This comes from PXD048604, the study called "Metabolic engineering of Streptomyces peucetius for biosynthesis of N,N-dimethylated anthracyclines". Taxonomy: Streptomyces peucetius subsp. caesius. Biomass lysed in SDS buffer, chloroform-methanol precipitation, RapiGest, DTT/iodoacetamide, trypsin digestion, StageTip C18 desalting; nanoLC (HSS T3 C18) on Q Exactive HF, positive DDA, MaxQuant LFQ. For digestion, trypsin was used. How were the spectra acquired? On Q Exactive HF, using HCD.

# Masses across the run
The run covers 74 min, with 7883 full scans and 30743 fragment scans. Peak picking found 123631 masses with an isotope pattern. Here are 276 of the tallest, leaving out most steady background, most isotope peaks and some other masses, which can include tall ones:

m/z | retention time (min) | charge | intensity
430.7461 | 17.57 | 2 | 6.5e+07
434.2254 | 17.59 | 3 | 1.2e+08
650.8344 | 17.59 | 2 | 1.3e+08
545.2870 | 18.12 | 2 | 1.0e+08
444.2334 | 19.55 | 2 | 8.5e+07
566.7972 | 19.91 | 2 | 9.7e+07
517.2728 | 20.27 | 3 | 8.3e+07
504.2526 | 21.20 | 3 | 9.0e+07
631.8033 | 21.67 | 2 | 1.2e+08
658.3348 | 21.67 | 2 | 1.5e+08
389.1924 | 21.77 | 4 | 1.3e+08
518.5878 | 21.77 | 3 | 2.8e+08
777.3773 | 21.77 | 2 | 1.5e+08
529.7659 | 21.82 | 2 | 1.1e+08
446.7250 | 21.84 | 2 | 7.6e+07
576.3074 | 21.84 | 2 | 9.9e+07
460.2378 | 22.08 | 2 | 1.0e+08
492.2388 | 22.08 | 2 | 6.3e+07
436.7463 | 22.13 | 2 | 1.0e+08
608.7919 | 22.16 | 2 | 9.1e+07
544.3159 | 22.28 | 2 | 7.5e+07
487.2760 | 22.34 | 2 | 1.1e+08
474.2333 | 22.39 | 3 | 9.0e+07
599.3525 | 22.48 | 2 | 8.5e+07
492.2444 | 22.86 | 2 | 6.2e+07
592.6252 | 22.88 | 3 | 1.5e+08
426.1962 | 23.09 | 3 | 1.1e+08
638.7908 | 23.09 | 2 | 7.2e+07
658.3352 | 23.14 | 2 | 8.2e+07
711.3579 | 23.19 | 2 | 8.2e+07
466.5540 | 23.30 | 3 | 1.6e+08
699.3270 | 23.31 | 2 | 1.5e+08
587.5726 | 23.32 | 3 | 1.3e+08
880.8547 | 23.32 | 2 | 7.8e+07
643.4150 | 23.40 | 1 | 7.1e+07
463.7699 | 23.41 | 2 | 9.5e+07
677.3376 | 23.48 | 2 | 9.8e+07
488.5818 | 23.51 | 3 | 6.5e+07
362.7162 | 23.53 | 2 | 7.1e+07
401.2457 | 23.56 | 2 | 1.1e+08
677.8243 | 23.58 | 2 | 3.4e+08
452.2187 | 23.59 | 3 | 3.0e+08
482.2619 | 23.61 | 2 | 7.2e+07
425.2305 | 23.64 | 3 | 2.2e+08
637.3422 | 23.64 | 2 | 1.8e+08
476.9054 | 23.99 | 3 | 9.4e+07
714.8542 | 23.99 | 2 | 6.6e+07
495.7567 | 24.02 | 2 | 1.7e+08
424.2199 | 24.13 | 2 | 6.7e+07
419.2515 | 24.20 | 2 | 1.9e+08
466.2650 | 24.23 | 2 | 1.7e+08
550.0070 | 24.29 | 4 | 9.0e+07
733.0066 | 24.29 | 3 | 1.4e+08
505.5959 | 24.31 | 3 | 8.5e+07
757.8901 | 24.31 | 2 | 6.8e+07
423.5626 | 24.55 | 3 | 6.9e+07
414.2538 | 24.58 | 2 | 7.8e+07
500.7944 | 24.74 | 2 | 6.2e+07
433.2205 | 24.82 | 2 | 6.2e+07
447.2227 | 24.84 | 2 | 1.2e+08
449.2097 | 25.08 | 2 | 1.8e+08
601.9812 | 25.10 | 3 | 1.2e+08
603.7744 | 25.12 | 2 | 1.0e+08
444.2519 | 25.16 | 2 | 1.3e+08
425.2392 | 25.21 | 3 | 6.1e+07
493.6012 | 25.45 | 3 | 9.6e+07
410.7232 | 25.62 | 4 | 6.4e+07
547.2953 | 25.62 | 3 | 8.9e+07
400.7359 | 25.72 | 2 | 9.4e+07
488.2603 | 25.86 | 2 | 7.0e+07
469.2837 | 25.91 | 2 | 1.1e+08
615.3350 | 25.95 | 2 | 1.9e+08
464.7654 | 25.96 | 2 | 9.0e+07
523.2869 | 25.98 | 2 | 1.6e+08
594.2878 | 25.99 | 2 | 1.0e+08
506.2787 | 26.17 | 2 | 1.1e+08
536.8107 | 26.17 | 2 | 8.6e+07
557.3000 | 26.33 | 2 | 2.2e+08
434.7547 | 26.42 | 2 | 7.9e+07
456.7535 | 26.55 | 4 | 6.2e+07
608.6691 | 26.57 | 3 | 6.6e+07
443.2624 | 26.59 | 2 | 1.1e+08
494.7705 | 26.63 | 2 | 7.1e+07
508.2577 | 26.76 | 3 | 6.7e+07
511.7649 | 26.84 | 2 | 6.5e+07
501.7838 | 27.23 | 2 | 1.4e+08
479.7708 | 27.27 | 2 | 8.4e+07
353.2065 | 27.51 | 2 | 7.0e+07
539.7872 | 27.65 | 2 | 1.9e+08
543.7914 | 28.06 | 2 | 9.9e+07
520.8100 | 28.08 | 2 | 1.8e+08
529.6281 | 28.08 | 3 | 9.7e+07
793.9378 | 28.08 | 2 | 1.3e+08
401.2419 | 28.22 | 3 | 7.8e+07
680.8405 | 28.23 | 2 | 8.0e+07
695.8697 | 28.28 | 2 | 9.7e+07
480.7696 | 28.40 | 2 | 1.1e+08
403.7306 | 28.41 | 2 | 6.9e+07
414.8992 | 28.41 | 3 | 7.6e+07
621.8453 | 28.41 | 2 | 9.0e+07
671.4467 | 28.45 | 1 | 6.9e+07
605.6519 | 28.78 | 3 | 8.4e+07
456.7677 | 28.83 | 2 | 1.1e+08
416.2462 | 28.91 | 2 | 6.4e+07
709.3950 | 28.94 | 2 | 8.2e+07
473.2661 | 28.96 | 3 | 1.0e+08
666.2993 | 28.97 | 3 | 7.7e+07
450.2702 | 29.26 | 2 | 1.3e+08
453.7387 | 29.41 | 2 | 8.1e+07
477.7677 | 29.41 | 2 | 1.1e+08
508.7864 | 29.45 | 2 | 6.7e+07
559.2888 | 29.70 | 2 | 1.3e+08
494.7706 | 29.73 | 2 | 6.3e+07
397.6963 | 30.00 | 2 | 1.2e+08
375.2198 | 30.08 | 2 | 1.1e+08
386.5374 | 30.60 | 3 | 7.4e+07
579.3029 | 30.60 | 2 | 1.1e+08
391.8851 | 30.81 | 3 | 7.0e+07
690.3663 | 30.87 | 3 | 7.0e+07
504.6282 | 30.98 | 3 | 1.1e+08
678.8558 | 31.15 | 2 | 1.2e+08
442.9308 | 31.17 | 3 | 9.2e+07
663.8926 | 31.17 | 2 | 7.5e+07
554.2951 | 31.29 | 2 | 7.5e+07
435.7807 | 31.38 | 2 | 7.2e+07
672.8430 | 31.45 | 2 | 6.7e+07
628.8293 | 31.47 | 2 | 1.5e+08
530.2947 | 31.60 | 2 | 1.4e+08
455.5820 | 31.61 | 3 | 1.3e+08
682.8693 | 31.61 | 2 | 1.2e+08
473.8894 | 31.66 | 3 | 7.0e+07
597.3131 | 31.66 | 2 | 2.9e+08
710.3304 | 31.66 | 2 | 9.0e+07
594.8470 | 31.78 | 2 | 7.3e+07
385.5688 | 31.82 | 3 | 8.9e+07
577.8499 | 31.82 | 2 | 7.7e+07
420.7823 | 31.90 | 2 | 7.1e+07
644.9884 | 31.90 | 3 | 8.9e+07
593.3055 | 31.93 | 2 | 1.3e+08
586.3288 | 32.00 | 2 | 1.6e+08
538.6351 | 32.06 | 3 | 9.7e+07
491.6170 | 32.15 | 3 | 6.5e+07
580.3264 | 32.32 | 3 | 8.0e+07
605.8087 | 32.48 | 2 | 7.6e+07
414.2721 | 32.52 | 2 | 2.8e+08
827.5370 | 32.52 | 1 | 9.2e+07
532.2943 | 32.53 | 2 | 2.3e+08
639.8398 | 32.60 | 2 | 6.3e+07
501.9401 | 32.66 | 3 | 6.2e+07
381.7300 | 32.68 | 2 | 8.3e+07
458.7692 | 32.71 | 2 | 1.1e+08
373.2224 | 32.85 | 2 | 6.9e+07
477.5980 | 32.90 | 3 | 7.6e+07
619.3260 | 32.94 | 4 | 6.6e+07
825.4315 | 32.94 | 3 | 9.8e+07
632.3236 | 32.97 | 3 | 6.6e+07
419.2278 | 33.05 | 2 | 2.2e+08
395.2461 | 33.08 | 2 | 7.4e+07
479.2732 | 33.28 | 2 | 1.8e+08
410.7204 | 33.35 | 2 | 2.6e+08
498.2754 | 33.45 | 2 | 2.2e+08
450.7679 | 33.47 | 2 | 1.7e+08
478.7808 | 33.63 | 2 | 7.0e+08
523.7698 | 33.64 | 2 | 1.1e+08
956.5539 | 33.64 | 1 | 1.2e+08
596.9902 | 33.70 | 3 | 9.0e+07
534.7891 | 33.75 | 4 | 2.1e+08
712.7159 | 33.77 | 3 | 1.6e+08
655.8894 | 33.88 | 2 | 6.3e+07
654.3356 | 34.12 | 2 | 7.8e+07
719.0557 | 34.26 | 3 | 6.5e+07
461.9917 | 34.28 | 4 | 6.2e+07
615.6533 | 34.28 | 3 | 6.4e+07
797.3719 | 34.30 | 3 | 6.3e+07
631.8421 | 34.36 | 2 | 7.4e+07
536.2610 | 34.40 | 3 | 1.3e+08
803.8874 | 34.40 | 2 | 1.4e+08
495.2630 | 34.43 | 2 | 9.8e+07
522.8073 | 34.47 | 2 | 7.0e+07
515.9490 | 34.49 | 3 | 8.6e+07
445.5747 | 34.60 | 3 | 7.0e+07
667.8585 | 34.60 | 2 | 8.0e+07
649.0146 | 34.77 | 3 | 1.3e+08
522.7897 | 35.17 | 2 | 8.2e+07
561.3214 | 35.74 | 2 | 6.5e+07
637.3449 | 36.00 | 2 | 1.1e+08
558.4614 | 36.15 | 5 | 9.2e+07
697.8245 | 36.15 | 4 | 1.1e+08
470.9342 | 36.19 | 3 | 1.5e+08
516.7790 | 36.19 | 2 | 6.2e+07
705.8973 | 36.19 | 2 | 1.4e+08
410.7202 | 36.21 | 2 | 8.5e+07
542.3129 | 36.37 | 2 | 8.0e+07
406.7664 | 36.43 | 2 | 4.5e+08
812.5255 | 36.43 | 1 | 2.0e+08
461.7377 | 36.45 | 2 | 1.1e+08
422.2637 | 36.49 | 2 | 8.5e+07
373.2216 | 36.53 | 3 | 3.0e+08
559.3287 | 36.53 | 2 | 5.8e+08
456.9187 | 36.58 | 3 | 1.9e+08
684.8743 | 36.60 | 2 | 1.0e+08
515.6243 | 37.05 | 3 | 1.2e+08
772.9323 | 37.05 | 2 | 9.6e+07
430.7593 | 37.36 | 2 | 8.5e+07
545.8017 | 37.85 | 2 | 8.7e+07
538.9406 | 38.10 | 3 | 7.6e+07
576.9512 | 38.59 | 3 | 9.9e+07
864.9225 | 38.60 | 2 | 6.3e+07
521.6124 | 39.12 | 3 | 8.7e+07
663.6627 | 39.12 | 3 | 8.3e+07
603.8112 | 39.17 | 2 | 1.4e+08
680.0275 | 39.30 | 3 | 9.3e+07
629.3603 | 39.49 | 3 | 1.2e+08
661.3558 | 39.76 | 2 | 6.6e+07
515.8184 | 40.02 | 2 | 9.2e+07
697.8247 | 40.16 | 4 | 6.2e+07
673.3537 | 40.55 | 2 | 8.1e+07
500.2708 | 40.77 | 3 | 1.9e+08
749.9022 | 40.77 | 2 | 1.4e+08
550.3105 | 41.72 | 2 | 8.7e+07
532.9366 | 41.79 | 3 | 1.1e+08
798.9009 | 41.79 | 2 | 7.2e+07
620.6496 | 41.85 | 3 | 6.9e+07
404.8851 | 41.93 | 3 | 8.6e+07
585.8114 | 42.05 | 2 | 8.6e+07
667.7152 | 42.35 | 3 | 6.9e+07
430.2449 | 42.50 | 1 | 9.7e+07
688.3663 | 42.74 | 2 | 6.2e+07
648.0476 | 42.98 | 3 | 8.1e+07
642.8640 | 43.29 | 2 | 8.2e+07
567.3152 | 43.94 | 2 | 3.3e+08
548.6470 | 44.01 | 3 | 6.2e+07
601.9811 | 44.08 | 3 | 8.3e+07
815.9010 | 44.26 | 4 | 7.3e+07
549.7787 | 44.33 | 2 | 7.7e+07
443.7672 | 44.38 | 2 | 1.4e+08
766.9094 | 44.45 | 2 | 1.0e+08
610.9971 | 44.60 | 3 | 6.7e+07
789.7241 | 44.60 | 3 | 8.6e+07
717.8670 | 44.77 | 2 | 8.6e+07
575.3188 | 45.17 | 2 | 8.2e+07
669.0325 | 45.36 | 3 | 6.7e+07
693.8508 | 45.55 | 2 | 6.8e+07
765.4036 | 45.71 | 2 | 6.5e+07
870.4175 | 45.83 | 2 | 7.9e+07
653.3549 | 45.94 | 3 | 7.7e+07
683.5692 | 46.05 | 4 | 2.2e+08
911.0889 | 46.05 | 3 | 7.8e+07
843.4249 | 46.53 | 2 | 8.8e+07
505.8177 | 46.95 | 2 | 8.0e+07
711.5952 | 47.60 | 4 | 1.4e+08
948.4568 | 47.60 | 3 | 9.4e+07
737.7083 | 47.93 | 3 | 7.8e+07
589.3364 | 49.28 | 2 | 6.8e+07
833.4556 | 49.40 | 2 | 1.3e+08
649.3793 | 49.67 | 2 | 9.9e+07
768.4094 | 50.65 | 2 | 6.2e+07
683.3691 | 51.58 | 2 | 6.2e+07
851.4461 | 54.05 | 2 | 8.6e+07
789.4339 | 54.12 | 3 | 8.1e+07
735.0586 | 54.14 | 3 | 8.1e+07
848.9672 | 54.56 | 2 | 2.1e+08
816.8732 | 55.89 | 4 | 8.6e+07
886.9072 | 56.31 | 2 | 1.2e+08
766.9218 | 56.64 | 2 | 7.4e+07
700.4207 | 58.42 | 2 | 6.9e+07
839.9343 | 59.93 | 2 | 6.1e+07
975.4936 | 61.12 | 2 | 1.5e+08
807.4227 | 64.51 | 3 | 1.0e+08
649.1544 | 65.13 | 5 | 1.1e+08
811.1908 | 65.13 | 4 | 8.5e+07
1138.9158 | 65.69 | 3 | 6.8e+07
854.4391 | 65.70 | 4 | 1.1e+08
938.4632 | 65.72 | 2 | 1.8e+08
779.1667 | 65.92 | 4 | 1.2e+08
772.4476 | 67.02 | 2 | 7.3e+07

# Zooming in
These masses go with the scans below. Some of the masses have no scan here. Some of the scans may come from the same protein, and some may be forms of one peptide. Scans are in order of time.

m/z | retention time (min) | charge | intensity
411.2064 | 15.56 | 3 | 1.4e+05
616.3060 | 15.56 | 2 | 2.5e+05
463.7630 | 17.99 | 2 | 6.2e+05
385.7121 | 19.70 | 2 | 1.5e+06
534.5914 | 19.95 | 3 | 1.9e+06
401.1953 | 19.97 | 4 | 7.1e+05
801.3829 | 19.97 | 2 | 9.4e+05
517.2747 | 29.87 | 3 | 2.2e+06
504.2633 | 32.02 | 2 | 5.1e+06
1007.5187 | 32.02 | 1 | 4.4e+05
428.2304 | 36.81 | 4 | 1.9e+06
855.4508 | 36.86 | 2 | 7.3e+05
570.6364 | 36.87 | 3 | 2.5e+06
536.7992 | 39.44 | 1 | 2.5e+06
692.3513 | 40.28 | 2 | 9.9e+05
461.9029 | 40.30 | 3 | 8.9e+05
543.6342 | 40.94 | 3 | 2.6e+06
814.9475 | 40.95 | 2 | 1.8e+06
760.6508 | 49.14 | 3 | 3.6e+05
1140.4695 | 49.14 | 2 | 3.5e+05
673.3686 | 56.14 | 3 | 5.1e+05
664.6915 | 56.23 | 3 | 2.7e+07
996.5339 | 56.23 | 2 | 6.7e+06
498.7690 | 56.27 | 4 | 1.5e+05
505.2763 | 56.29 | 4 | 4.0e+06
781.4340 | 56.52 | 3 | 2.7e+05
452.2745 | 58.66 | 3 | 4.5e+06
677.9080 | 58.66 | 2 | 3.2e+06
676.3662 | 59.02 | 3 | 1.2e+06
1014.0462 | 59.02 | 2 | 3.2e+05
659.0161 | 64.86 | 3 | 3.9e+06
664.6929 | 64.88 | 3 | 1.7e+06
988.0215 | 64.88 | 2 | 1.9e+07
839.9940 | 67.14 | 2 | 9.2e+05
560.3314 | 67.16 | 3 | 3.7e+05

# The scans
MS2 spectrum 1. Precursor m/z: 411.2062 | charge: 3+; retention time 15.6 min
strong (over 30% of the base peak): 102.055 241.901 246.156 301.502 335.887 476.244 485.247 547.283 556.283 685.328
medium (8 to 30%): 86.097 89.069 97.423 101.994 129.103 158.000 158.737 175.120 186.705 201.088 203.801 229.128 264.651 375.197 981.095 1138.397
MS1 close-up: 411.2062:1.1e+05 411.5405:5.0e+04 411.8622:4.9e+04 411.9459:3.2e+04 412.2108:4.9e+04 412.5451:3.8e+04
Top candidate: AGRAEAEATEAR (99%)
Peak labels:
y1 175.120
y2 246.156
y3 375.197
y4 476.244
y5 547.283
b5 485.247
b6 556.283
b7 685.328
y2-17 229.128
AE internal 201.088
immonium E 102.055

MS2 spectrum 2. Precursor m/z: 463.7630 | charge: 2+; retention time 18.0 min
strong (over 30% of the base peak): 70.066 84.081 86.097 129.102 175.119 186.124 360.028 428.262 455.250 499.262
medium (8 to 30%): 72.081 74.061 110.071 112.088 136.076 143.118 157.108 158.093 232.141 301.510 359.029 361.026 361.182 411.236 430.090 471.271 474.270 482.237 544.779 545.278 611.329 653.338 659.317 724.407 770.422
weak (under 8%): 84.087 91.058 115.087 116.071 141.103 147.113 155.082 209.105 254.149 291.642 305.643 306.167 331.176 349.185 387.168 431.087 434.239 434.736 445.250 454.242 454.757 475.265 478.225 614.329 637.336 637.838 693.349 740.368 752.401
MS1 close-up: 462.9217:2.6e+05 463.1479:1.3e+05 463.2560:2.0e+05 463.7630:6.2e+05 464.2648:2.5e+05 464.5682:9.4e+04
Top candidate: RGVGEPGVR (99%)
From: Trehalose-6-phosphate synthase (OGH68_16450, A0ABY6I7E3)
Peak labels:
y1 175.119
y4 428.262
y6 614.329
y8 770.422
b5 499.262
b7 653.338
b8 752.401
y1-18 157.108
y1-17 158.093
y4-17 411.236
b5-17 482.237
a5 471.271
a8 724.407
prec-18^2+ 454.757
prec-17^2+ 455.250
PGV internal 254.149
immonium P 70.066
immonium V 72.081
immonium R-17 112.088
Probable second peptide in the scan: LGKYGKEHLEGR, 3+, precursor 462.92. Ions: y2 232.141, y3 361.182, y4 474.270, y5 611.329, y6 740.368

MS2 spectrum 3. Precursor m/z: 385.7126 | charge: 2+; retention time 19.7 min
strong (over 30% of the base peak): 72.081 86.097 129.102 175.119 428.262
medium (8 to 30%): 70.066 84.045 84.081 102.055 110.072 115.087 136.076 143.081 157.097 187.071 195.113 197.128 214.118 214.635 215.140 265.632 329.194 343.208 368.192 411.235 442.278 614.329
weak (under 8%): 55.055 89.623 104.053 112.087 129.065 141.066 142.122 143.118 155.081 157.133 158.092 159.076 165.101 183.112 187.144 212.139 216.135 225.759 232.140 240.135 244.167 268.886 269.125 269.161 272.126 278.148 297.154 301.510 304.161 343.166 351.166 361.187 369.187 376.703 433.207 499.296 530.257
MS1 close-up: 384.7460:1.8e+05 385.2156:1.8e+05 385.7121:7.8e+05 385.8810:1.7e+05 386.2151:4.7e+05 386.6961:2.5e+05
Relative to scan 2, this peptide measures about 156.10 Da lighter. Recurring here: scan 2's y1, y4 and y6.
Top candidate: GVGEPGVR (65%); or another sequence or form (35%)
From: Trehalose-6-phosphate synthase (OGH68_16450, A0ABY6I7E3), if the peptide is right
Peak labels:
y1 175.119
y4 428.262
y4^2+ 214.635
y6 614.329
b2 157.097
b3 214.118
y1-17 158.092
y4-17 411.235
a2 129.102
prec-18^2+ 376.703
PG internal 155.081
GE-28 internal 159.076
GE internal 187.071
immonium P 70.066
immonium V 72.081
immonium E-18 84.045
immonium E 102.055
immonium R-17 112.087

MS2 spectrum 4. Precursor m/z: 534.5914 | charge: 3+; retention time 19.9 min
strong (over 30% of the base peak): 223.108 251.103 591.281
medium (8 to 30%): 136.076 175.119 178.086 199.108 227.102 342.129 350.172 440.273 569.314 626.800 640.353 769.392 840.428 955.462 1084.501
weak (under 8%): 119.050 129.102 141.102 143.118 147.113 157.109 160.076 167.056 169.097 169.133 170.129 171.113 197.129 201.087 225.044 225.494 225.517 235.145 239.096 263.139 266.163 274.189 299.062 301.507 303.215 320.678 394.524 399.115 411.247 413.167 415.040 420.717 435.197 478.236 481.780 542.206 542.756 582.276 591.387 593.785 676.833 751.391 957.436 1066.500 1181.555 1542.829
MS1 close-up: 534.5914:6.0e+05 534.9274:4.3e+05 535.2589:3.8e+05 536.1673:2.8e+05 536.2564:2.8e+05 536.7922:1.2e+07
Top candidate: SYVAPEDAEAEHKR (99%)
Peak labels:
y1 175.119
y2 303.215
y3 440.273
y4 569.314
y5 640.353
y5^2+ 320.678
y6 769.392
y7 840.428
y7^2+ 420.717
y8 955.462
y8^2+ 478.236
y9 1084.501
y9^2+ 542.756
y10 1181.555
y10^2+ 591.281
y11^2+ 626.800
b2 251.103
b3 350.172
y1-18 157.109
y6-18 751.391
y9-18 1066.500
y10-18^2+ 582.276
a2 223.108
AP-28 internal 141.102
VA-28 internal 143.118
AP internal 169.097
VA internal 171.113
PE-28 internal 199.108
AE internal 201.087
PE internal 227.102
YV-28 internal 235.145
YV internal 263.139
HK internal 266.163
PED internal 342.129
APED internal 413.167
PEDAE internal 542.206
immonium Y 136.076

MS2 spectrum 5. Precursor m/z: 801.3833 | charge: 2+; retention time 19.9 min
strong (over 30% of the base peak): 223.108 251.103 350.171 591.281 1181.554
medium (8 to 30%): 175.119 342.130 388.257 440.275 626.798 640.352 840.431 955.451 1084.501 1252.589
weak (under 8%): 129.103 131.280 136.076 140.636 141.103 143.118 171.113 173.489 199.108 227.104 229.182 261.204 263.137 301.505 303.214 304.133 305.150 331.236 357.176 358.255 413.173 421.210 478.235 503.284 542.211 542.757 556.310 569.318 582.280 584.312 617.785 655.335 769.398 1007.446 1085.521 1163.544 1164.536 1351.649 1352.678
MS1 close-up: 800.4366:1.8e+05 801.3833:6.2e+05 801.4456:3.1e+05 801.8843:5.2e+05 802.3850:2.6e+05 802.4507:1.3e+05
The same neutral mass as scan 4, at another charge and at about the same time. The peaks in common include that scan's y7, y8, y8^2+, y9, y9^2+, y10, y10^2+ and y11^2+.
Top candidate: SYVAPEDAEAEHKR (99%)
Peak labels:
y1 175.119
y2 303.214
y3 440.275
y4 569.318
y5 640.352
y6 769.398
y7 840.431
y8 955.451
y8^2+ 478.235
y9 1084.501
y9^2+ 542.757
y10 1181.554
y10^2+ 591.281
y11 1252.589
y11^2+ 626.798
y12 1351.649
b2 251.103
b3 350.171
b4 421.210
y10-18 1163.544
y10-17 1164.536
y10-18^2+ 582.280
a2 223.108
VA-28 internal 143.118
VA internal 171.113
PE-28 internal 199.108
PE internal 227.104
YV internal 263.137
PED internal 342.130
PEDAE internal 542.211
immonium Y 136.076

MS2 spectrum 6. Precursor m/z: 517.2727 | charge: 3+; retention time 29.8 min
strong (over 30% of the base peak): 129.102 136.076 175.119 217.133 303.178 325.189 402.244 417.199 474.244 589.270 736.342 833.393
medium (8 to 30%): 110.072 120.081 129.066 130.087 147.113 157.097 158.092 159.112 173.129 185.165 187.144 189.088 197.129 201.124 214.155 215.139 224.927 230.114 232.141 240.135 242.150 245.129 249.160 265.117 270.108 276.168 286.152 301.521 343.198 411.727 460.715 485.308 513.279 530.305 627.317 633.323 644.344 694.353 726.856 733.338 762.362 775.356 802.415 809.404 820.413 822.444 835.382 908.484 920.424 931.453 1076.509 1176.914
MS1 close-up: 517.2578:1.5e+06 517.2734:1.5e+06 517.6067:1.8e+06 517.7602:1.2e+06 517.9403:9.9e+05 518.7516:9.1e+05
Top candidate: ITQIYEGTNQVQR (99%)
From: Acyl-CoA dehydrogenase (OGH68_13950, A0ABY6I660)
Peak labels:
y1 175.119
y2 303.178
y3 402.244
y4 530.305
y5 644.344
y7 802.415
y8 931.453
b2 215.139
b3 343.198
y1-17 158.092
y2-17 286.152
y4-17 513.279
y5-17 627.317
y9-18 1076.509
b2-18 197.129
b3-18 325.189
a2 187.144
immonium Y 136.076

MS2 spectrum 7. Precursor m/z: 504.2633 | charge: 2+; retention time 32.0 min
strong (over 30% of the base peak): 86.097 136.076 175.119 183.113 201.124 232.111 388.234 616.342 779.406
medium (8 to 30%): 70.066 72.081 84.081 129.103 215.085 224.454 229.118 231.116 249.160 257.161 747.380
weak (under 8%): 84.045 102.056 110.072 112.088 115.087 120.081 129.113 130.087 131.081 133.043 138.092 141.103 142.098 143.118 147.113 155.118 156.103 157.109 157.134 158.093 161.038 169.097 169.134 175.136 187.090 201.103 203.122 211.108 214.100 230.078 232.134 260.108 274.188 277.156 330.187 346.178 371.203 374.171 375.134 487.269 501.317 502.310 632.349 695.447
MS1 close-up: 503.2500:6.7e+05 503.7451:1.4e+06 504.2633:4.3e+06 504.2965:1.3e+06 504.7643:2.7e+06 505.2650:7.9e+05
Top candidate: EVYLDNVR (98%)
From: Acyl-CoA dehydrogenase (OGH68_13950, A0ABY6I660)
Peak labels:
y1 175.119
y2 274.188
y3 388.234
y5 616.342
y6 779.406
b2 229.118
y1-18 157.109
y1-17 158.093
y2-17 257.161
y3-17 371.203
b2-18 211.108
b3-18 374.171
a1 102.056
a2 201.124
DN internal 230.078
YL-28 internal 249.160
YL internal 277.156
immonium V 72.081
immonium E-18 84.045
immonium L/I 86.097
immonium R-17 112.088
immonium R 129.113
immonium Y 136.076

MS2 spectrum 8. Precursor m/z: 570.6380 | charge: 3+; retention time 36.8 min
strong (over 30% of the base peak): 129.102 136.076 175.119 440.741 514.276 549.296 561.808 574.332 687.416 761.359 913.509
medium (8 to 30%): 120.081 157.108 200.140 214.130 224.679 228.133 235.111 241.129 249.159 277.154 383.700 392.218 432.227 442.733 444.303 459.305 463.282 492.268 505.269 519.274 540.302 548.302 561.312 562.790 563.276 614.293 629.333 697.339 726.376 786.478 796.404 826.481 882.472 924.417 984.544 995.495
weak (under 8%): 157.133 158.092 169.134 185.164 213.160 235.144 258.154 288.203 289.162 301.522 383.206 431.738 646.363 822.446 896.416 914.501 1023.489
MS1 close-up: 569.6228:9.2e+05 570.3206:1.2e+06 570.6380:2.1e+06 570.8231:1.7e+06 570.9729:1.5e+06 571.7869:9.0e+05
Top candidate: AVRDGDFYVLN[Deamidated]GVKR (99%)
From: Acyl-CoA dehydrogenase (OGH68_13950, A0ABY6I660)
Peak labels:
y1 175.119
y4 459.305
y5 574.332
y6 687.416
y7 786.478
b6 614.293
b7 761.359
b8 924.417
b9 1023.489
y1-18 157.108
y1-17 158.092
y9-17^2+ 540.302
b5-18^2+ 241.129
a9 995.495
immonium F 120.081
immonium Y 136.076

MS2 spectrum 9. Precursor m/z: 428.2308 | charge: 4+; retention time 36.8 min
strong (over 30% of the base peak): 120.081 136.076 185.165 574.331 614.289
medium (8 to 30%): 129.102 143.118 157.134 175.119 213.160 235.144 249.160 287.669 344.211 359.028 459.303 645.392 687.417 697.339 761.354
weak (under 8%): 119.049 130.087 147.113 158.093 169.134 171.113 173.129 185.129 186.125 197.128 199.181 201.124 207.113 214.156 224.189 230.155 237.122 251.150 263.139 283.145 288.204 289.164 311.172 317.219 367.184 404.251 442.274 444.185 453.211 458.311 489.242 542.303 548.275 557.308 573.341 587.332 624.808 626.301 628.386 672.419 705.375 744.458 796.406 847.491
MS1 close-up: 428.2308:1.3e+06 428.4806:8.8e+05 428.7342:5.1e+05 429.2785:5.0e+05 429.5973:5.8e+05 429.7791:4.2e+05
The same neutral mass as scan 8, at another charge and at about the same time. The peaks in common include that scan's b6, b7, y1, y4, y5 and y6.
Top candidate: AVRDGDFYVLN[Deamidated]GVKR (99%)
From: Acyl-CoA dehydrogenase (OGH68_13950, A0ABY6I660)
Peak labels:
y1 175.119
y4 459.303
y4^2+ 230.155
y5 574.331
y5^2+ 287.669
y6 687.417
y6^2+ 344.211
b2 171.113
b6 614.289
b7 761.354
b11^2+ 626.301
y1-17 158.093
y4-17 442.274
y5-17 557.308
a2 143.118
VL-28 internal 185.165
VL internal 213.160
YV-28 internal 235.144
YV internal 263.139
RDGD internal 444.185
immonium F 120.081
immonium Y 136.076

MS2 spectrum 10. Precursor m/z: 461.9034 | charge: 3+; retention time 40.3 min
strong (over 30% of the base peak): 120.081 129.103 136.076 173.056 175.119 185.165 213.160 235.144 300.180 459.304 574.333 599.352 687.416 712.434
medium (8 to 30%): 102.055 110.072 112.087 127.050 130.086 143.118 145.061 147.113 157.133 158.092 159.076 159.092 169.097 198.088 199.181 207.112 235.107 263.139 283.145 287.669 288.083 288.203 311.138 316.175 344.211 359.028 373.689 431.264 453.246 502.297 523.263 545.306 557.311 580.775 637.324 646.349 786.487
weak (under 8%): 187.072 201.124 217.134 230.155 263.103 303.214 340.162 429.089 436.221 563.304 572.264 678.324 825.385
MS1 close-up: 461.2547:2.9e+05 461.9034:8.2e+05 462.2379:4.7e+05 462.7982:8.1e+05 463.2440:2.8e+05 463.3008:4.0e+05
Relative to scan 8, this peptide measures about 326.20 Da lighter. Recurring here: that scan's y1, y4, y5, y6 and y7. Moved by the same mass: that scan's b6 to 288.083 (b3 here).
Top candidate: DGDFYVLN[Deamidated]GVKR (99%)
From: Acyl-CoA dehydrogenase (OGH68_13950, A0ABY6I660)
Peak labels:
y1 175.119
y2 303.214
y4 459.304
y4^2+ 230.155
y5 574.333
y5^2+ 287.669
y6 687.416
y6^2+ 344.211
y7 786.487
b2 173.056
b3 288.083
y1-17 158.092
y5-17 557.311
a2 145.061
immonium R-17 112.087
immonium F 120.081
immonium Y 136.076

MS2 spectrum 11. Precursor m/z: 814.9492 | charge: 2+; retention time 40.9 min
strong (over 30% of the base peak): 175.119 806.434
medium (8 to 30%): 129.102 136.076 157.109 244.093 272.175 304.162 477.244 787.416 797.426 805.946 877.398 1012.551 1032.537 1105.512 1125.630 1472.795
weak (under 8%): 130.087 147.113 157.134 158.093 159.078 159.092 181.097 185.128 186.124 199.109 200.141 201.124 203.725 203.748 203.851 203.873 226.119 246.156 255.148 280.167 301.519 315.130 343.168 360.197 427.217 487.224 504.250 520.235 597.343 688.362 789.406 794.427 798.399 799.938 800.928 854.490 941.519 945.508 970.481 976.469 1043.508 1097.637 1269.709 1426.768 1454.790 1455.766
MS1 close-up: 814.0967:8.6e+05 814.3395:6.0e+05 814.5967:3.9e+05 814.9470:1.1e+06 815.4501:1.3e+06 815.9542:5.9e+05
Top candidate: RGGGGLVSGLSAIGSNAR (99%)
From: Trehalose-6-phosphate synthase (OGH68_16450, A0ABY6I7E3)
Peak labels:
y1 175.119
y2 246.156
y3 360.197
y5 504.250
y7 688.362
y10 945.508
y11 1032.537
y17 1472.795
b7 597.343
b10 854.490
b11 941.519
b12 1012.551
b13 1125.630
b15 1269.709
b17 1454.790
y1-18 157.109
y1-17 158.093
y3-17 343.168
y5-17 487.224
y17-17 1455.766
a13 1097.637
a17 1426.768
prec-18^2+ 805.946
prec-17^2+ 806.434
AI-28 internal 157.134
SA internal 159.078
AI internal 185.128
LS internal 201.124

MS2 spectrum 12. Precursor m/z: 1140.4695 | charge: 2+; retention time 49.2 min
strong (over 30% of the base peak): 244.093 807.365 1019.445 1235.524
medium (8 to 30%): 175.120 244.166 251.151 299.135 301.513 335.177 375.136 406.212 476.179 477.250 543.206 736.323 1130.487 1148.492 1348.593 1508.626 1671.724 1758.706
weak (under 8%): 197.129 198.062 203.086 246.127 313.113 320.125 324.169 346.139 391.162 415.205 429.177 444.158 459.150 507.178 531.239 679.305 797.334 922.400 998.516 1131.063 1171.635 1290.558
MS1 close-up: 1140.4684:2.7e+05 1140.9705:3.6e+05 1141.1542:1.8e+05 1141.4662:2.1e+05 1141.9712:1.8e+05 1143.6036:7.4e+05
Top candidate: GDAMFSYC[Carbamidomethyl]LSEPDAGSDAAGMK (99%)
From: Acyl-CoA dehydrogenase (OGH68_13950, A0ABY6I660)
Peak labels:
y3 335.177
y4 406.212
y5 477.250
y7 679.305
y8 736.323
y9 807.365
y10 922.400
y11 1019.445
y12 1148.492
y13 1235.524
y14 1348.593
y15 1508.626
y16 1671.724
y17 1758.706
b3 244.093
b4 375.136
y12-18 1130.487
AM internal 203.086
PDAGSD internal 543.206

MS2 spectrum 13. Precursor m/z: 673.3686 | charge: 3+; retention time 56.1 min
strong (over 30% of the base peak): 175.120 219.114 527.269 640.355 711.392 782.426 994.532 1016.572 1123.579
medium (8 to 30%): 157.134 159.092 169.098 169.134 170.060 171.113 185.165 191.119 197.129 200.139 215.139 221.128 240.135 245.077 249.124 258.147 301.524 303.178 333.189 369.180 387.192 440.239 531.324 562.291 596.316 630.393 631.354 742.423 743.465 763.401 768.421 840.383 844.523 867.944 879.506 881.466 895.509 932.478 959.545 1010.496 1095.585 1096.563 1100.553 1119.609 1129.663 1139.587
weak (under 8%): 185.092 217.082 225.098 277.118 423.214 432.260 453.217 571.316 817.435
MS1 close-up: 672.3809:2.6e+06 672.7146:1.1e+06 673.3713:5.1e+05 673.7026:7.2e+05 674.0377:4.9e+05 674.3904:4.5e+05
Top candidate: LGIPRDVQDEIAALSHQR (99%)
Peak labels:
y1 175.120
y2 303.178
y3 440.239
y4 527.269
y5 640.355
y6 711.392
y7 782.426
y8 895.509
y10 1139.587
y15^2+ 867.944
b2 171.113
b8 879.506
b9 994.532
b10 1123.579
b10^2+ 562.291
y3-17 423.214
a10 1095.585
DE-28 internal 217.082
SH internal 225.098
DE internal 245.077
PRDVQ internal 596.316

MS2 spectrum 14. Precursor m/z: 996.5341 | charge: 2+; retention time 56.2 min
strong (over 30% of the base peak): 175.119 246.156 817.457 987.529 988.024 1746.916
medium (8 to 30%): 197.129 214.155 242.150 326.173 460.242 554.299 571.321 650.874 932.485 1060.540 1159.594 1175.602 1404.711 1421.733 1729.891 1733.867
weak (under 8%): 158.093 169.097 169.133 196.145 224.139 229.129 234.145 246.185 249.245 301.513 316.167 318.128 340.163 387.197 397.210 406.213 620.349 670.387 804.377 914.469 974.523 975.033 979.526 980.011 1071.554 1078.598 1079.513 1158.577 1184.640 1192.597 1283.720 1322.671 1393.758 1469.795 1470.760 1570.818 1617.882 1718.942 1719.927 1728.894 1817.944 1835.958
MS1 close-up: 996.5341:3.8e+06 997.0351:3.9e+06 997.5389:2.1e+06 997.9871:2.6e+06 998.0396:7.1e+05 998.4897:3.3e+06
Top candidate: QIYTGEVLRDFVPVEAR (99%)
Peak labels:
y1 175.119
y2 246.156
y5 571.321
y6 670.387
y7 817.457
y8 932.485
y11^2+ 650.874
b2 242.150
b10 1175.602
b11 1322.671
b12 1421.733
b15 1746.916
b16 1817.944
y1-17 158.093
y2-17 229.129
y5-17 554.299
y8-18 914.469
y9-17 1071.554
y10-17 1184.640
y11-17 1283.720
y14-17 1570.818
b2-18 224.139
b10-17 1158.577
b12-17 1404.711
b15-18 1728.894
b15-17 1729.891
a2 214.155
a12 1393.758
prec-18^2+ 987.529
prec-17^2+ 988.024
VP-28 internal 169.133
VP internal 197.129
PVE internal 326.173
PVEA internal 397.210

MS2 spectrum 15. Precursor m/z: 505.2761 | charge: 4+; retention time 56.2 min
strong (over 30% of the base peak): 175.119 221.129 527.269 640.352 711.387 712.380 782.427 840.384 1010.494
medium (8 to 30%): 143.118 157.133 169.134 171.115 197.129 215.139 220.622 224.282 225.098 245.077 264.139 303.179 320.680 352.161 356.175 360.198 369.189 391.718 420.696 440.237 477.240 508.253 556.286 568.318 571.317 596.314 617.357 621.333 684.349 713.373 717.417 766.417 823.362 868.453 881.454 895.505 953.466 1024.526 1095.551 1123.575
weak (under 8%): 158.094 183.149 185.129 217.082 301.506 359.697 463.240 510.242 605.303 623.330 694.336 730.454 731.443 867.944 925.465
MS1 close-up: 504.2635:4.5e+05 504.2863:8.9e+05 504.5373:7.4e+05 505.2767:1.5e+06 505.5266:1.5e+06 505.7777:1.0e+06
The same neutral mass as scan 13, in a different charge state and at about the same time. The peaks in common include scan 13's y2, y3, y4, y5, y6, y7, y8 and y15^2+.
Top candidate: LGIPRDVQDEIAALSHQR (99%)
Peak labels:
y1 175.119
y2 303.179
y3 440.237
y3^2+ 220.622
y4 527.269
y4^2+ 264.139
y5 640.352
y5^2+ 320.680
y6 711.387
y7 782.427
y7^2+ 391.718
y8 895.505
y15^2+ 867.944
b2 171.115
b10 1123.575
y1-17 158.094
y4-17 510.242
y5-17 623.330
a2 143.118
IA-28 internal 157.133
IA internal 185.129
DE-28 internal 217.082
SH internal 225.098
DE internal 245.077
PRD internal 369.189
PRDVQ internal 596.314
Probable second peptide in the scan: GVHVDIPLQAYFR, 3+, precursor 505.61. Ions: b5 508.253, y4 556.286, b6 621.333, y5 684.349

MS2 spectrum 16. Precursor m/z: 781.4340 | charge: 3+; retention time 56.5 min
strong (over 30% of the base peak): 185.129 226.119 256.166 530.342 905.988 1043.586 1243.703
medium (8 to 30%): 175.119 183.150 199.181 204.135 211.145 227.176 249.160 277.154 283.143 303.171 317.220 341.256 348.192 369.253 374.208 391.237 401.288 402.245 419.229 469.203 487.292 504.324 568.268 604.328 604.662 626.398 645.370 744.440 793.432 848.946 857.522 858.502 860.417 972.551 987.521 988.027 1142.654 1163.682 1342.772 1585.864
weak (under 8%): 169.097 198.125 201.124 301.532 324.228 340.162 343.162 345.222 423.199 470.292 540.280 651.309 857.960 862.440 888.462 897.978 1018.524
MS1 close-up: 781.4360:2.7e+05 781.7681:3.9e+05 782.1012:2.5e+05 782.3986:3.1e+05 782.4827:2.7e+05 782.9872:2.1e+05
Top candidate: LAALYPQGGEVTVADLVGK[Carboxymethyl]GAVR (70%); or another sequence or form (30%)
Peak labels:
y1 175.119
y3 345.222
y4 402.245
y6 645.370
y7 744.440
y8 857.522
y9 972.551
y10 1043.586
y11 1142.654
y12 1243.703
y13 1342.772
y16 1585.864
y16^2+ 793.432
y18^2+ 905.988
y19^2+ 987.521
b2 185.129
b3 256.166
b4 369.253
y17-17^2+ 848.946
a4 341.256
PQ-28 internal 198.125
VT internal 201.124
PQ internal 226.119
LY-28 internal 249.160
LY internal 277.154
PQG internal 283.143
PQGG internal 340.162
GGEV internal 343.162
ALY internal 348.192
LYP internal 374.208
AALY internal 419.229
PQGGE internal 469.203
y19^2+ iso1 988.027

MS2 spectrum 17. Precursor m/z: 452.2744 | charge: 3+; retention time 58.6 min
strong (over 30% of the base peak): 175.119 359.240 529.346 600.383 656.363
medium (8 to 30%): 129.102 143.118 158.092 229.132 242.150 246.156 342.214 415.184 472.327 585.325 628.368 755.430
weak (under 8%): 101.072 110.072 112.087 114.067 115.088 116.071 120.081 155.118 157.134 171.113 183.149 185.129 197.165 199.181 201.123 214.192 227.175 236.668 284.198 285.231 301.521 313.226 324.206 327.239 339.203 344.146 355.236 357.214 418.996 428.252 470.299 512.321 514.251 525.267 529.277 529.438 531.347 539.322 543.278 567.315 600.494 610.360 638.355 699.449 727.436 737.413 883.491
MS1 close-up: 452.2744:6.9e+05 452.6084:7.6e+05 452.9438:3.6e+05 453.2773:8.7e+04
Top candidate: KLDLDAVAGILAR (99%)
Peak labels:
y1 175.119
y2 246.156
y3 359.240
y4 472.327
y4^2+ 236.668
y5 529.346
y6 600.383
y7 699.449
b3 357.214
b4 470.299
b5 585.325
b6 656.363
b7 755.430
b9 883.491
y1-17 158.092
y2-17 229.132
y3-17 342.214
y5-17 512.321
b3-18 339.203
b5-18 567.315
b6-18 638.355
a2 214.192
a6 628.368
a7 727.436
AV-28 internal 143.118
LA-28 internal 157.134
AV internal 171.113
LA internal 185.129
IL-28 internal 199.181
IL internal 227.175
AVA internal 242.150
GIL internal 284.198
DLD internal 344.146
AGIL internal 355.236
DLDA internal 415.184
immonium R-17 112.087

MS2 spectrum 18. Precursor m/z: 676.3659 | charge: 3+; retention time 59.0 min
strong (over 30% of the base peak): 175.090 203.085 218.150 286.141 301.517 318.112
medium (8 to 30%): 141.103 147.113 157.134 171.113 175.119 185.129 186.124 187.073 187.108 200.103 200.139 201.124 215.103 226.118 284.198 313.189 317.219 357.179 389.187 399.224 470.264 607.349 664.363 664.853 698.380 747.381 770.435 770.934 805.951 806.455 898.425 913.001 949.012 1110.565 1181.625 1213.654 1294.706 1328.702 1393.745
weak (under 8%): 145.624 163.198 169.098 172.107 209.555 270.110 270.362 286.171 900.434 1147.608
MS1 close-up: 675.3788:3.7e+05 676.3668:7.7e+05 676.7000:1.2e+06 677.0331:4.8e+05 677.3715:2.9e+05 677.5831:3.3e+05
Top candidate: MADVALVNPIRDGMNLVAK (99%)
From: Trehalose-6-phosphate synthase (OGH68_16450, A0ABY6I7E3)
Peak labels:
y1 147.113
y2 218.150
y3 317.219
y11 1213.654
y11^2+ 607.349
y12^2+ 664.363
y14^2+ 770.435
y15^2+ 805.951
y17^2+ 913.001
b2 203.085
b3 318.112
y2-18 200.139
y2-17 201.124
a2 175.090
VAL internal 284.198
ADV internal 286.141
ADVA internal 357.179
DVAL internal 399.224
y14^2+ iso1 770.934
y15^2+ iso1 806.455

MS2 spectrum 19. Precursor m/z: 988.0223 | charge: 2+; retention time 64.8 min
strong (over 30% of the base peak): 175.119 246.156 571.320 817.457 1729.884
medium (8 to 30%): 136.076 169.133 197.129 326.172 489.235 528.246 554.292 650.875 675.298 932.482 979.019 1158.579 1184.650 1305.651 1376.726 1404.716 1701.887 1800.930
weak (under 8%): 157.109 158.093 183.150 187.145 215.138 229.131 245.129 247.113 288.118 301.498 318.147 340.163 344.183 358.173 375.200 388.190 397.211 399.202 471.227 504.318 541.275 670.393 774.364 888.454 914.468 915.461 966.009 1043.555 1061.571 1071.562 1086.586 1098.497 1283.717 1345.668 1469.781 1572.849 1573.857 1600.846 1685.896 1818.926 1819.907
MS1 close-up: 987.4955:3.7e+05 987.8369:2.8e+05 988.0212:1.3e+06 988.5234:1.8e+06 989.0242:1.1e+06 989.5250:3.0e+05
Against scan 14, the neutral mass is about 17.02 Da lighter. Recurring here: that scan's y1, y2, y5, y6, y7, y8 and y11^2+. Shifted by that mass: that scan's b10 to 1158.579, b11 to 1305.651, b12 to 1404.716, b15 to 1729.884, b16 to 1800.930.
Top candidate: [Gln->pyro-Glu]-QIYTGEVLRDFVPVEAR (99%)
Peak labels:
y1 175.119
y2 246.156
y3 375.200
y5 571.320
y6 670.393
y7 817.457
y8 932.482
y11^2+ 650.875
b3 388.190
b4 489.235
b6 675.298
b7 774.364
b9 1043.555
b10 1158.579
b11 1305.651
b12 1404.716
b14 1600.846
b15 1729.884
b16 1800.930
y1-18 157.109
y1-17 158.093
y2-17 229.131
y3-17 358.173
y5-17 554.292
y8-18 914.468
y8-17 915.461
y9-17 1071.562
y10-17 1184.650
y11-17 1283.717
y13-17 1469.781
b4-18 471.227
b5-18 528.246
a2 197.129
a12 1376.726
a14 1572.849
a15 1701.887
prec-18^2+ 979.019
TGE internal 288.118
PVE internal 326.172
PVEA internal 397.211
immonium Y 136.076
a14 iso1 1573.857

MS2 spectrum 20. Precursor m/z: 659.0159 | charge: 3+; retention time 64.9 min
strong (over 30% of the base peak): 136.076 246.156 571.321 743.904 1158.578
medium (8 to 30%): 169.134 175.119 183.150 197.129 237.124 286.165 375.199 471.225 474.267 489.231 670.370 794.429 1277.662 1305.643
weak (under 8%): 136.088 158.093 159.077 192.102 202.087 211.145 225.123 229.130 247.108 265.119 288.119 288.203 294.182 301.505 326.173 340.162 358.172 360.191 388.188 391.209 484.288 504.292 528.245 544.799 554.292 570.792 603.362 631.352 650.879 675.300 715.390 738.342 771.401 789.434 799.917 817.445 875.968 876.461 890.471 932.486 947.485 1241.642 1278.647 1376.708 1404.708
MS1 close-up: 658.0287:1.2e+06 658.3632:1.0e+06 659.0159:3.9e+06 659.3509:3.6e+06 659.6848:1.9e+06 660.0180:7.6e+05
Same neutral mass as scan 19, at another charge and at about the same time. The peaks in common include scan 19's b11, b12, y1, y2, y3, y5, y8 and y11^2+.
Top candidate: [Gln->pyro-Glu]-QIYTGEVLRDFVPVEAR (99%)
Peak labels:
y1 175.119
y2 246.156
y3 375.199
y4 474.267
y5 571.321
y5^2+ 286.165
y8 932.486
y9^2+ 544.799
y11^2+ 650.879
y12^2+ 715.390
y13^2+ 743.904
y14^2+ 794.429
y15^2+ 875.968
b2 225.123
b3 388.188
b4 489.231
b6 675.300
b10 1158.578
b11 1305.643
b12 1404.708
y1-17 158.093
y2-17 229.130
y3-17 358.172
y5-17 554.292
b4-18 471.225
b5-18 528.245
b10-18^2+ 570.792
a2 197.129
a3 360.191
a11 1277.662
TG internal 159.077
YT-28 internal 237.124
YT-18 internal 247.108
YT internal 265.119
TGE internal 288.119
PVE internal 326.173
VLRD internal 484.288
immonium Y 136.076
y15^2+ iso1 876.461

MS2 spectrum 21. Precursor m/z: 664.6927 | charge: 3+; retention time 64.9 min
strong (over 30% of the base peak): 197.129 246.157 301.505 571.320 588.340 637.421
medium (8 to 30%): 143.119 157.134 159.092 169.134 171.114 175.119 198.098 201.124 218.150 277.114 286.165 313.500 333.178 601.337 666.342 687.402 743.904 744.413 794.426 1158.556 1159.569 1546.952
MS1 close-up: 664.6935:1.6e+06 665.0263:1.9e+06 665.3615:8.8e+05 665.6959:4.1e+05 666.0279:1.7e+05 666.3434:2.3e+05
The same neutral mass as scan 14, in a different charge state, but 9 min later. Recurring here: scan 14's y1, y2 and y5.
Top candidate: QIYTGEVLRDFVPVEAR (90%)
Peak labels:
y1 175.119
y2 246.157
y5 571.320
y5^2+ 286.165
y10^2+ 601.337
y13^2+ 743.904
y14^2+ 794.426

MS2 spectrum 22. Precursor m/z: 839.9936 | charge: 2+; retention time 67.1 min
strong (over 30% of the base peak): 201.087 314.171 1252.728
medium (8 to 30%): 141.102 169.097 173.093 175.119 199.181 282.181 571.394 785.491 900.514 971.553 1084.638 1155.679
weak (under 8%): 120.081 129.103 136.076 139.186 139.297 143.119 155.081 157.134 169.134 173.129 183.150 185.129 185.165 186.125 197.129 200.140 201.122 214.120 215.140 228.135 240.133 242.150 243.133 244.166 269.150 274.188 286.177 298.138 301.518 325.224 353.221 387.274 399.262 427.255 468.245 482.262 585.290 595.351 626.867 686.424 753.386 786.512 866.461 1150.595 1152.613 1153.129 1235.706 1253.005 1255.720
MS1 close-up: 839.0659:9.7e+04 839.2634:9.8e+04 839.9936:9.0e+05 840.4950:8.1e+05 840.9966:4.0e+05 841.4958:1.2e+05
Top candidate: AELIPAIADVDAILVR (99%)
Peak labels:
y1 175.119
y2 274.188
y3 387.274
y5 571.394
y6 686.424
y7 785.491
y8 900.514
y9 971.553
y10 1084.638
y11 1155.679
y12 1252.728
y12^2+ 626.867
b2 201.087
b3 314.171
b4 427.255
b6 595.351
y12-17 1235.706
a2 173.093
a3 286.177
a4 399.262
PA-28 internal 141.102
AI-28 internal 157.134
PA internal 169.097
AI internal 185.129
EL-28 internal 215.140
EL internal 243.133
IPA internal 282.181
PAIA internal 353.221
PAIAD internal 468.245

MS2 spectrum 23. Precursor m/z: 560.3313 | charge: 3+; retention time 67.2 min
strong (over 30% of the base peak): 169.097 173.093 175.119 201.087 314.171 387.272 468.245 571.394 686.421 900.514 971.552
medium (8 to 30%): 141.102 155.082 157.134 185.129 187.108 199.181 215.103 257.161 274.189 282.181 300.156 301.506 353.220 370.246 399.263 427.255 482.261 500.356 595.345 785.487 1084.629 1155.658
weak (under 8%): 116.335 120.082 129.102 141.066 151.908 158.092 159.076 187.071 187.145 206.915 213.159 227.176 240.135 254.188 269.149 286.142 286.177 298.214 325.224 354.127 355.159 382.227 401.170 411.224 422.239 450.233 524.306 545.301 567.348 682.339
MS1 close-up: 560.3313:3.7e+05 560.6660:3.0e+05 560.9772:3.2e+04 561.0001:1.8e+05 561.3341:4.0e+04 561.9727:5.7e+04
The same neutral mass as scan 22, in a different charge state and at about the same time. Shared peaks include scan 22's y2, y3, y5, y6, y7, y8, y9 and y10.
Top candidate: AELIPAIADVDAILVR (99%)
Peak labels:
y1 175.119
y2 274.189
y3 387.272
y4 500.356
y5 571.394
y6 686.421
y7 785.487
y8 900.514
y9 971.552
y10 1084.629
b2 201.087
b3 314.171
b4 427.255
b5 524.306
b6 595.345
y1-17 158.092
y2-17 257.161
y3-17 370.246
a2 173.093
a3 286.177
a4 399.263
a6 567.348
PA-28 internal 141.102
AI-28 internal 157.134
AD-28 internal 159.076
PA internal 169.097
AI internal 185.129
AD internal 187.071
DV-28 internal 187.108
LI-28 internal 199.181
LV internal 213.159
DV internal 215.103
LI internal 227.176
IPA internal 282.181
ADV internal 286.142
AIL internal 298.214
IAD internal 300.156
PAIA internal 353.220
ADVD internal 401.170
PAIAD internal 468.245

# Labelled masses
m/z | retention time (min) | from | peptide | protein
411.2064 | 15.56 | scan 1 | AGRAEAEATEAR | -
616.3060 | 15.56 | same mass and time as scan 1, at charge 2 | AGRAEAEATEAR | -
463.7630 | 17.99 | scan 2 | RGVGEPGVR | Trehalose-6-phosphate synthase (A0ABY6I7E3)
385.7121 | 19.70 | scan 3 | GVGEPGVR (uncertain) | Trehalose-6-phosphate synthase (A0ABY6I7E3), if the peptide is right
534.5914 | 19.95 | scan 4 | SYVAPEDAEAEHKR | -
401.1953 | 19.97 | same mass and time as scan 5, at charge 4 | SYVAPEDAEAEHKR | -
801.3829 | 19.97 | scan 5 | SYVAPEDAEAEHKR | -
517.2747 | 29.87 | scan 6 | ITQIYEGTNQVQR | Acyl-CoA dehydrogenase (A0ABY6I660)
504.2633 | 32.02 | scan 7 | EVYLDNVR | Acyl-CoA dehydrogenase (A0ABY6I660)
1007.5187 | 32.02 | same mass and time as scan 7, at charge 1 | EVYLDNVR | Acyl-CoA dehydrogenase (A0ABY6I660)
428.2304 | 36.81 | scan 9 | AVRDGDFYVLN[Deamidated]GVKR | Acyl-CoA dehydrogenase (A0ABY6I660)
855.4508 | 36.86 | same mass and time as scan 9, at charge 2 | AVRDGDFYVLN[Deamidated]GVKR | Acyl-CoA dehydrogenase (A0ABY6I660)
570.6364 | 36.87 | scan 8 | AVRDGDFYVLN[Deamidated]GVKR | Acyl-CoA dehydrogenase (A0ABY6I660)
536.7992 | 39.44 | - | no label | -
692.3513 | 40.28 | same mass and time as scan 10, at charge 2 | DGDFYVLN[Deamidated]GVKR | Acyl-CoA dehydrogenase (A0ABY6I660)
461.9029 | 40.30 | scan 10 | DGDFYVLN[Deamidated]GVKR | Acyl-CoA dehydrogenase (A0ABY6I660)
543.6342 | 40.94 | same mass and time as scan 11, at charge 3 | RGGGGLVSGLSAIGSNAR | Trehalose-6-phosphate synthase (A0ABY6I7E3)
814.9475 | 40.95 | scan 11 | RGGGGLVSGLSAIGSNAR | Trehalose-6-phosphate synthase (A0ABY6I7E3)
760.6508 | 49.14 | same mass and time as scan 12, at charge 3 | GDAMFSYC[Carbamidomethyl]LSEPDAGSDAAGMK | Acyl-CoA dehydrogenase (A0ABY6I660)
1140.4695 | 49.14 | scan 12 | GDAMFSYC[Carbamidomethyl]LSEPDAGSDAAGMK | Acyl-CoA dehydrogenase (A0ABY6I660)
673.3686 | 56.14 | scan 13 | LGIPRDVQDEIAALSHQR | -
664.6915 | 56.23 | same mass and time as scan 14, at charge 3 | QIYTGEVLRDFVPVEAR | -
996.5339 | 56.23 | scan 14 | QIYTGEVLRDFVPVEAR | -
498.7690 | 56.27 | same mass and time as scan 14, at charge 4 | QIYTGEVLRDFVPVEAR | -
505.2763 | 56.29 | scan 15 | LGIPRDVQDEIAALSHQR | -
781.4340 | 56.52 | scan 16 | LAALYPQGGEVTVADLVGK[Carboxymethyl]GAVR (uncertain) | -
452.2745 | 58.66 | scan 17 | KLDLDAVAGILAR | -
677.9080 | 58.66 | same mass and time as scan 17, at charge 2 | KLDLDAVAGILAR | -
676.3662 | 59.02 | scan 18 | MADVALVNPIRDGMNLVAK | Trehalose-6-phosphate synthase (A0ABY6I7E3)
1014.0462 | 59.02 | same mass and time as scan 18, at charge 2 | MADVALVNPIRDGMNLVAK | Trehalose-6-phosphate synthase (A0ABY6I7E3)
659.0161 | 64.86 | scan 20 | [Gln->pyro-Glu]-QIYTGEVLRDFVPVEAR | -
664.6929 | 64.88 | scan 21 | QIYTGEVLRDFVPVEAR | -
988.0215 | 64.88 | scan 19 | [Gln->pyro-Glu]-QIYTGEVLRDFVPVEAR | -
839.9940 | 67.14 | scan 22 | AELIPAIADVDAILVR | -
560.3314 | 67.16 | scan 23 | AELIPAIADVDAILVR | -

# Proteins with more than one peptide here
- Scans 2, 11 and 18: 3 peptides of Trehalose-6-phosphate synthase (OGH68_16450, A0ABY6I7E3). These scans cover residues 31-48, 66-74 and 382-400 of its 485 residues. Scan 3 may belong here too.
- Scans 6, 7, 8, 9, 10 and 12: 5 peptides of Acyl-CoA dehydrogenase (OGH68_13950, A0ABY6I660). These scans cover residues 123-144, 147-161, 217-224 and 365-377 of its 385 residues.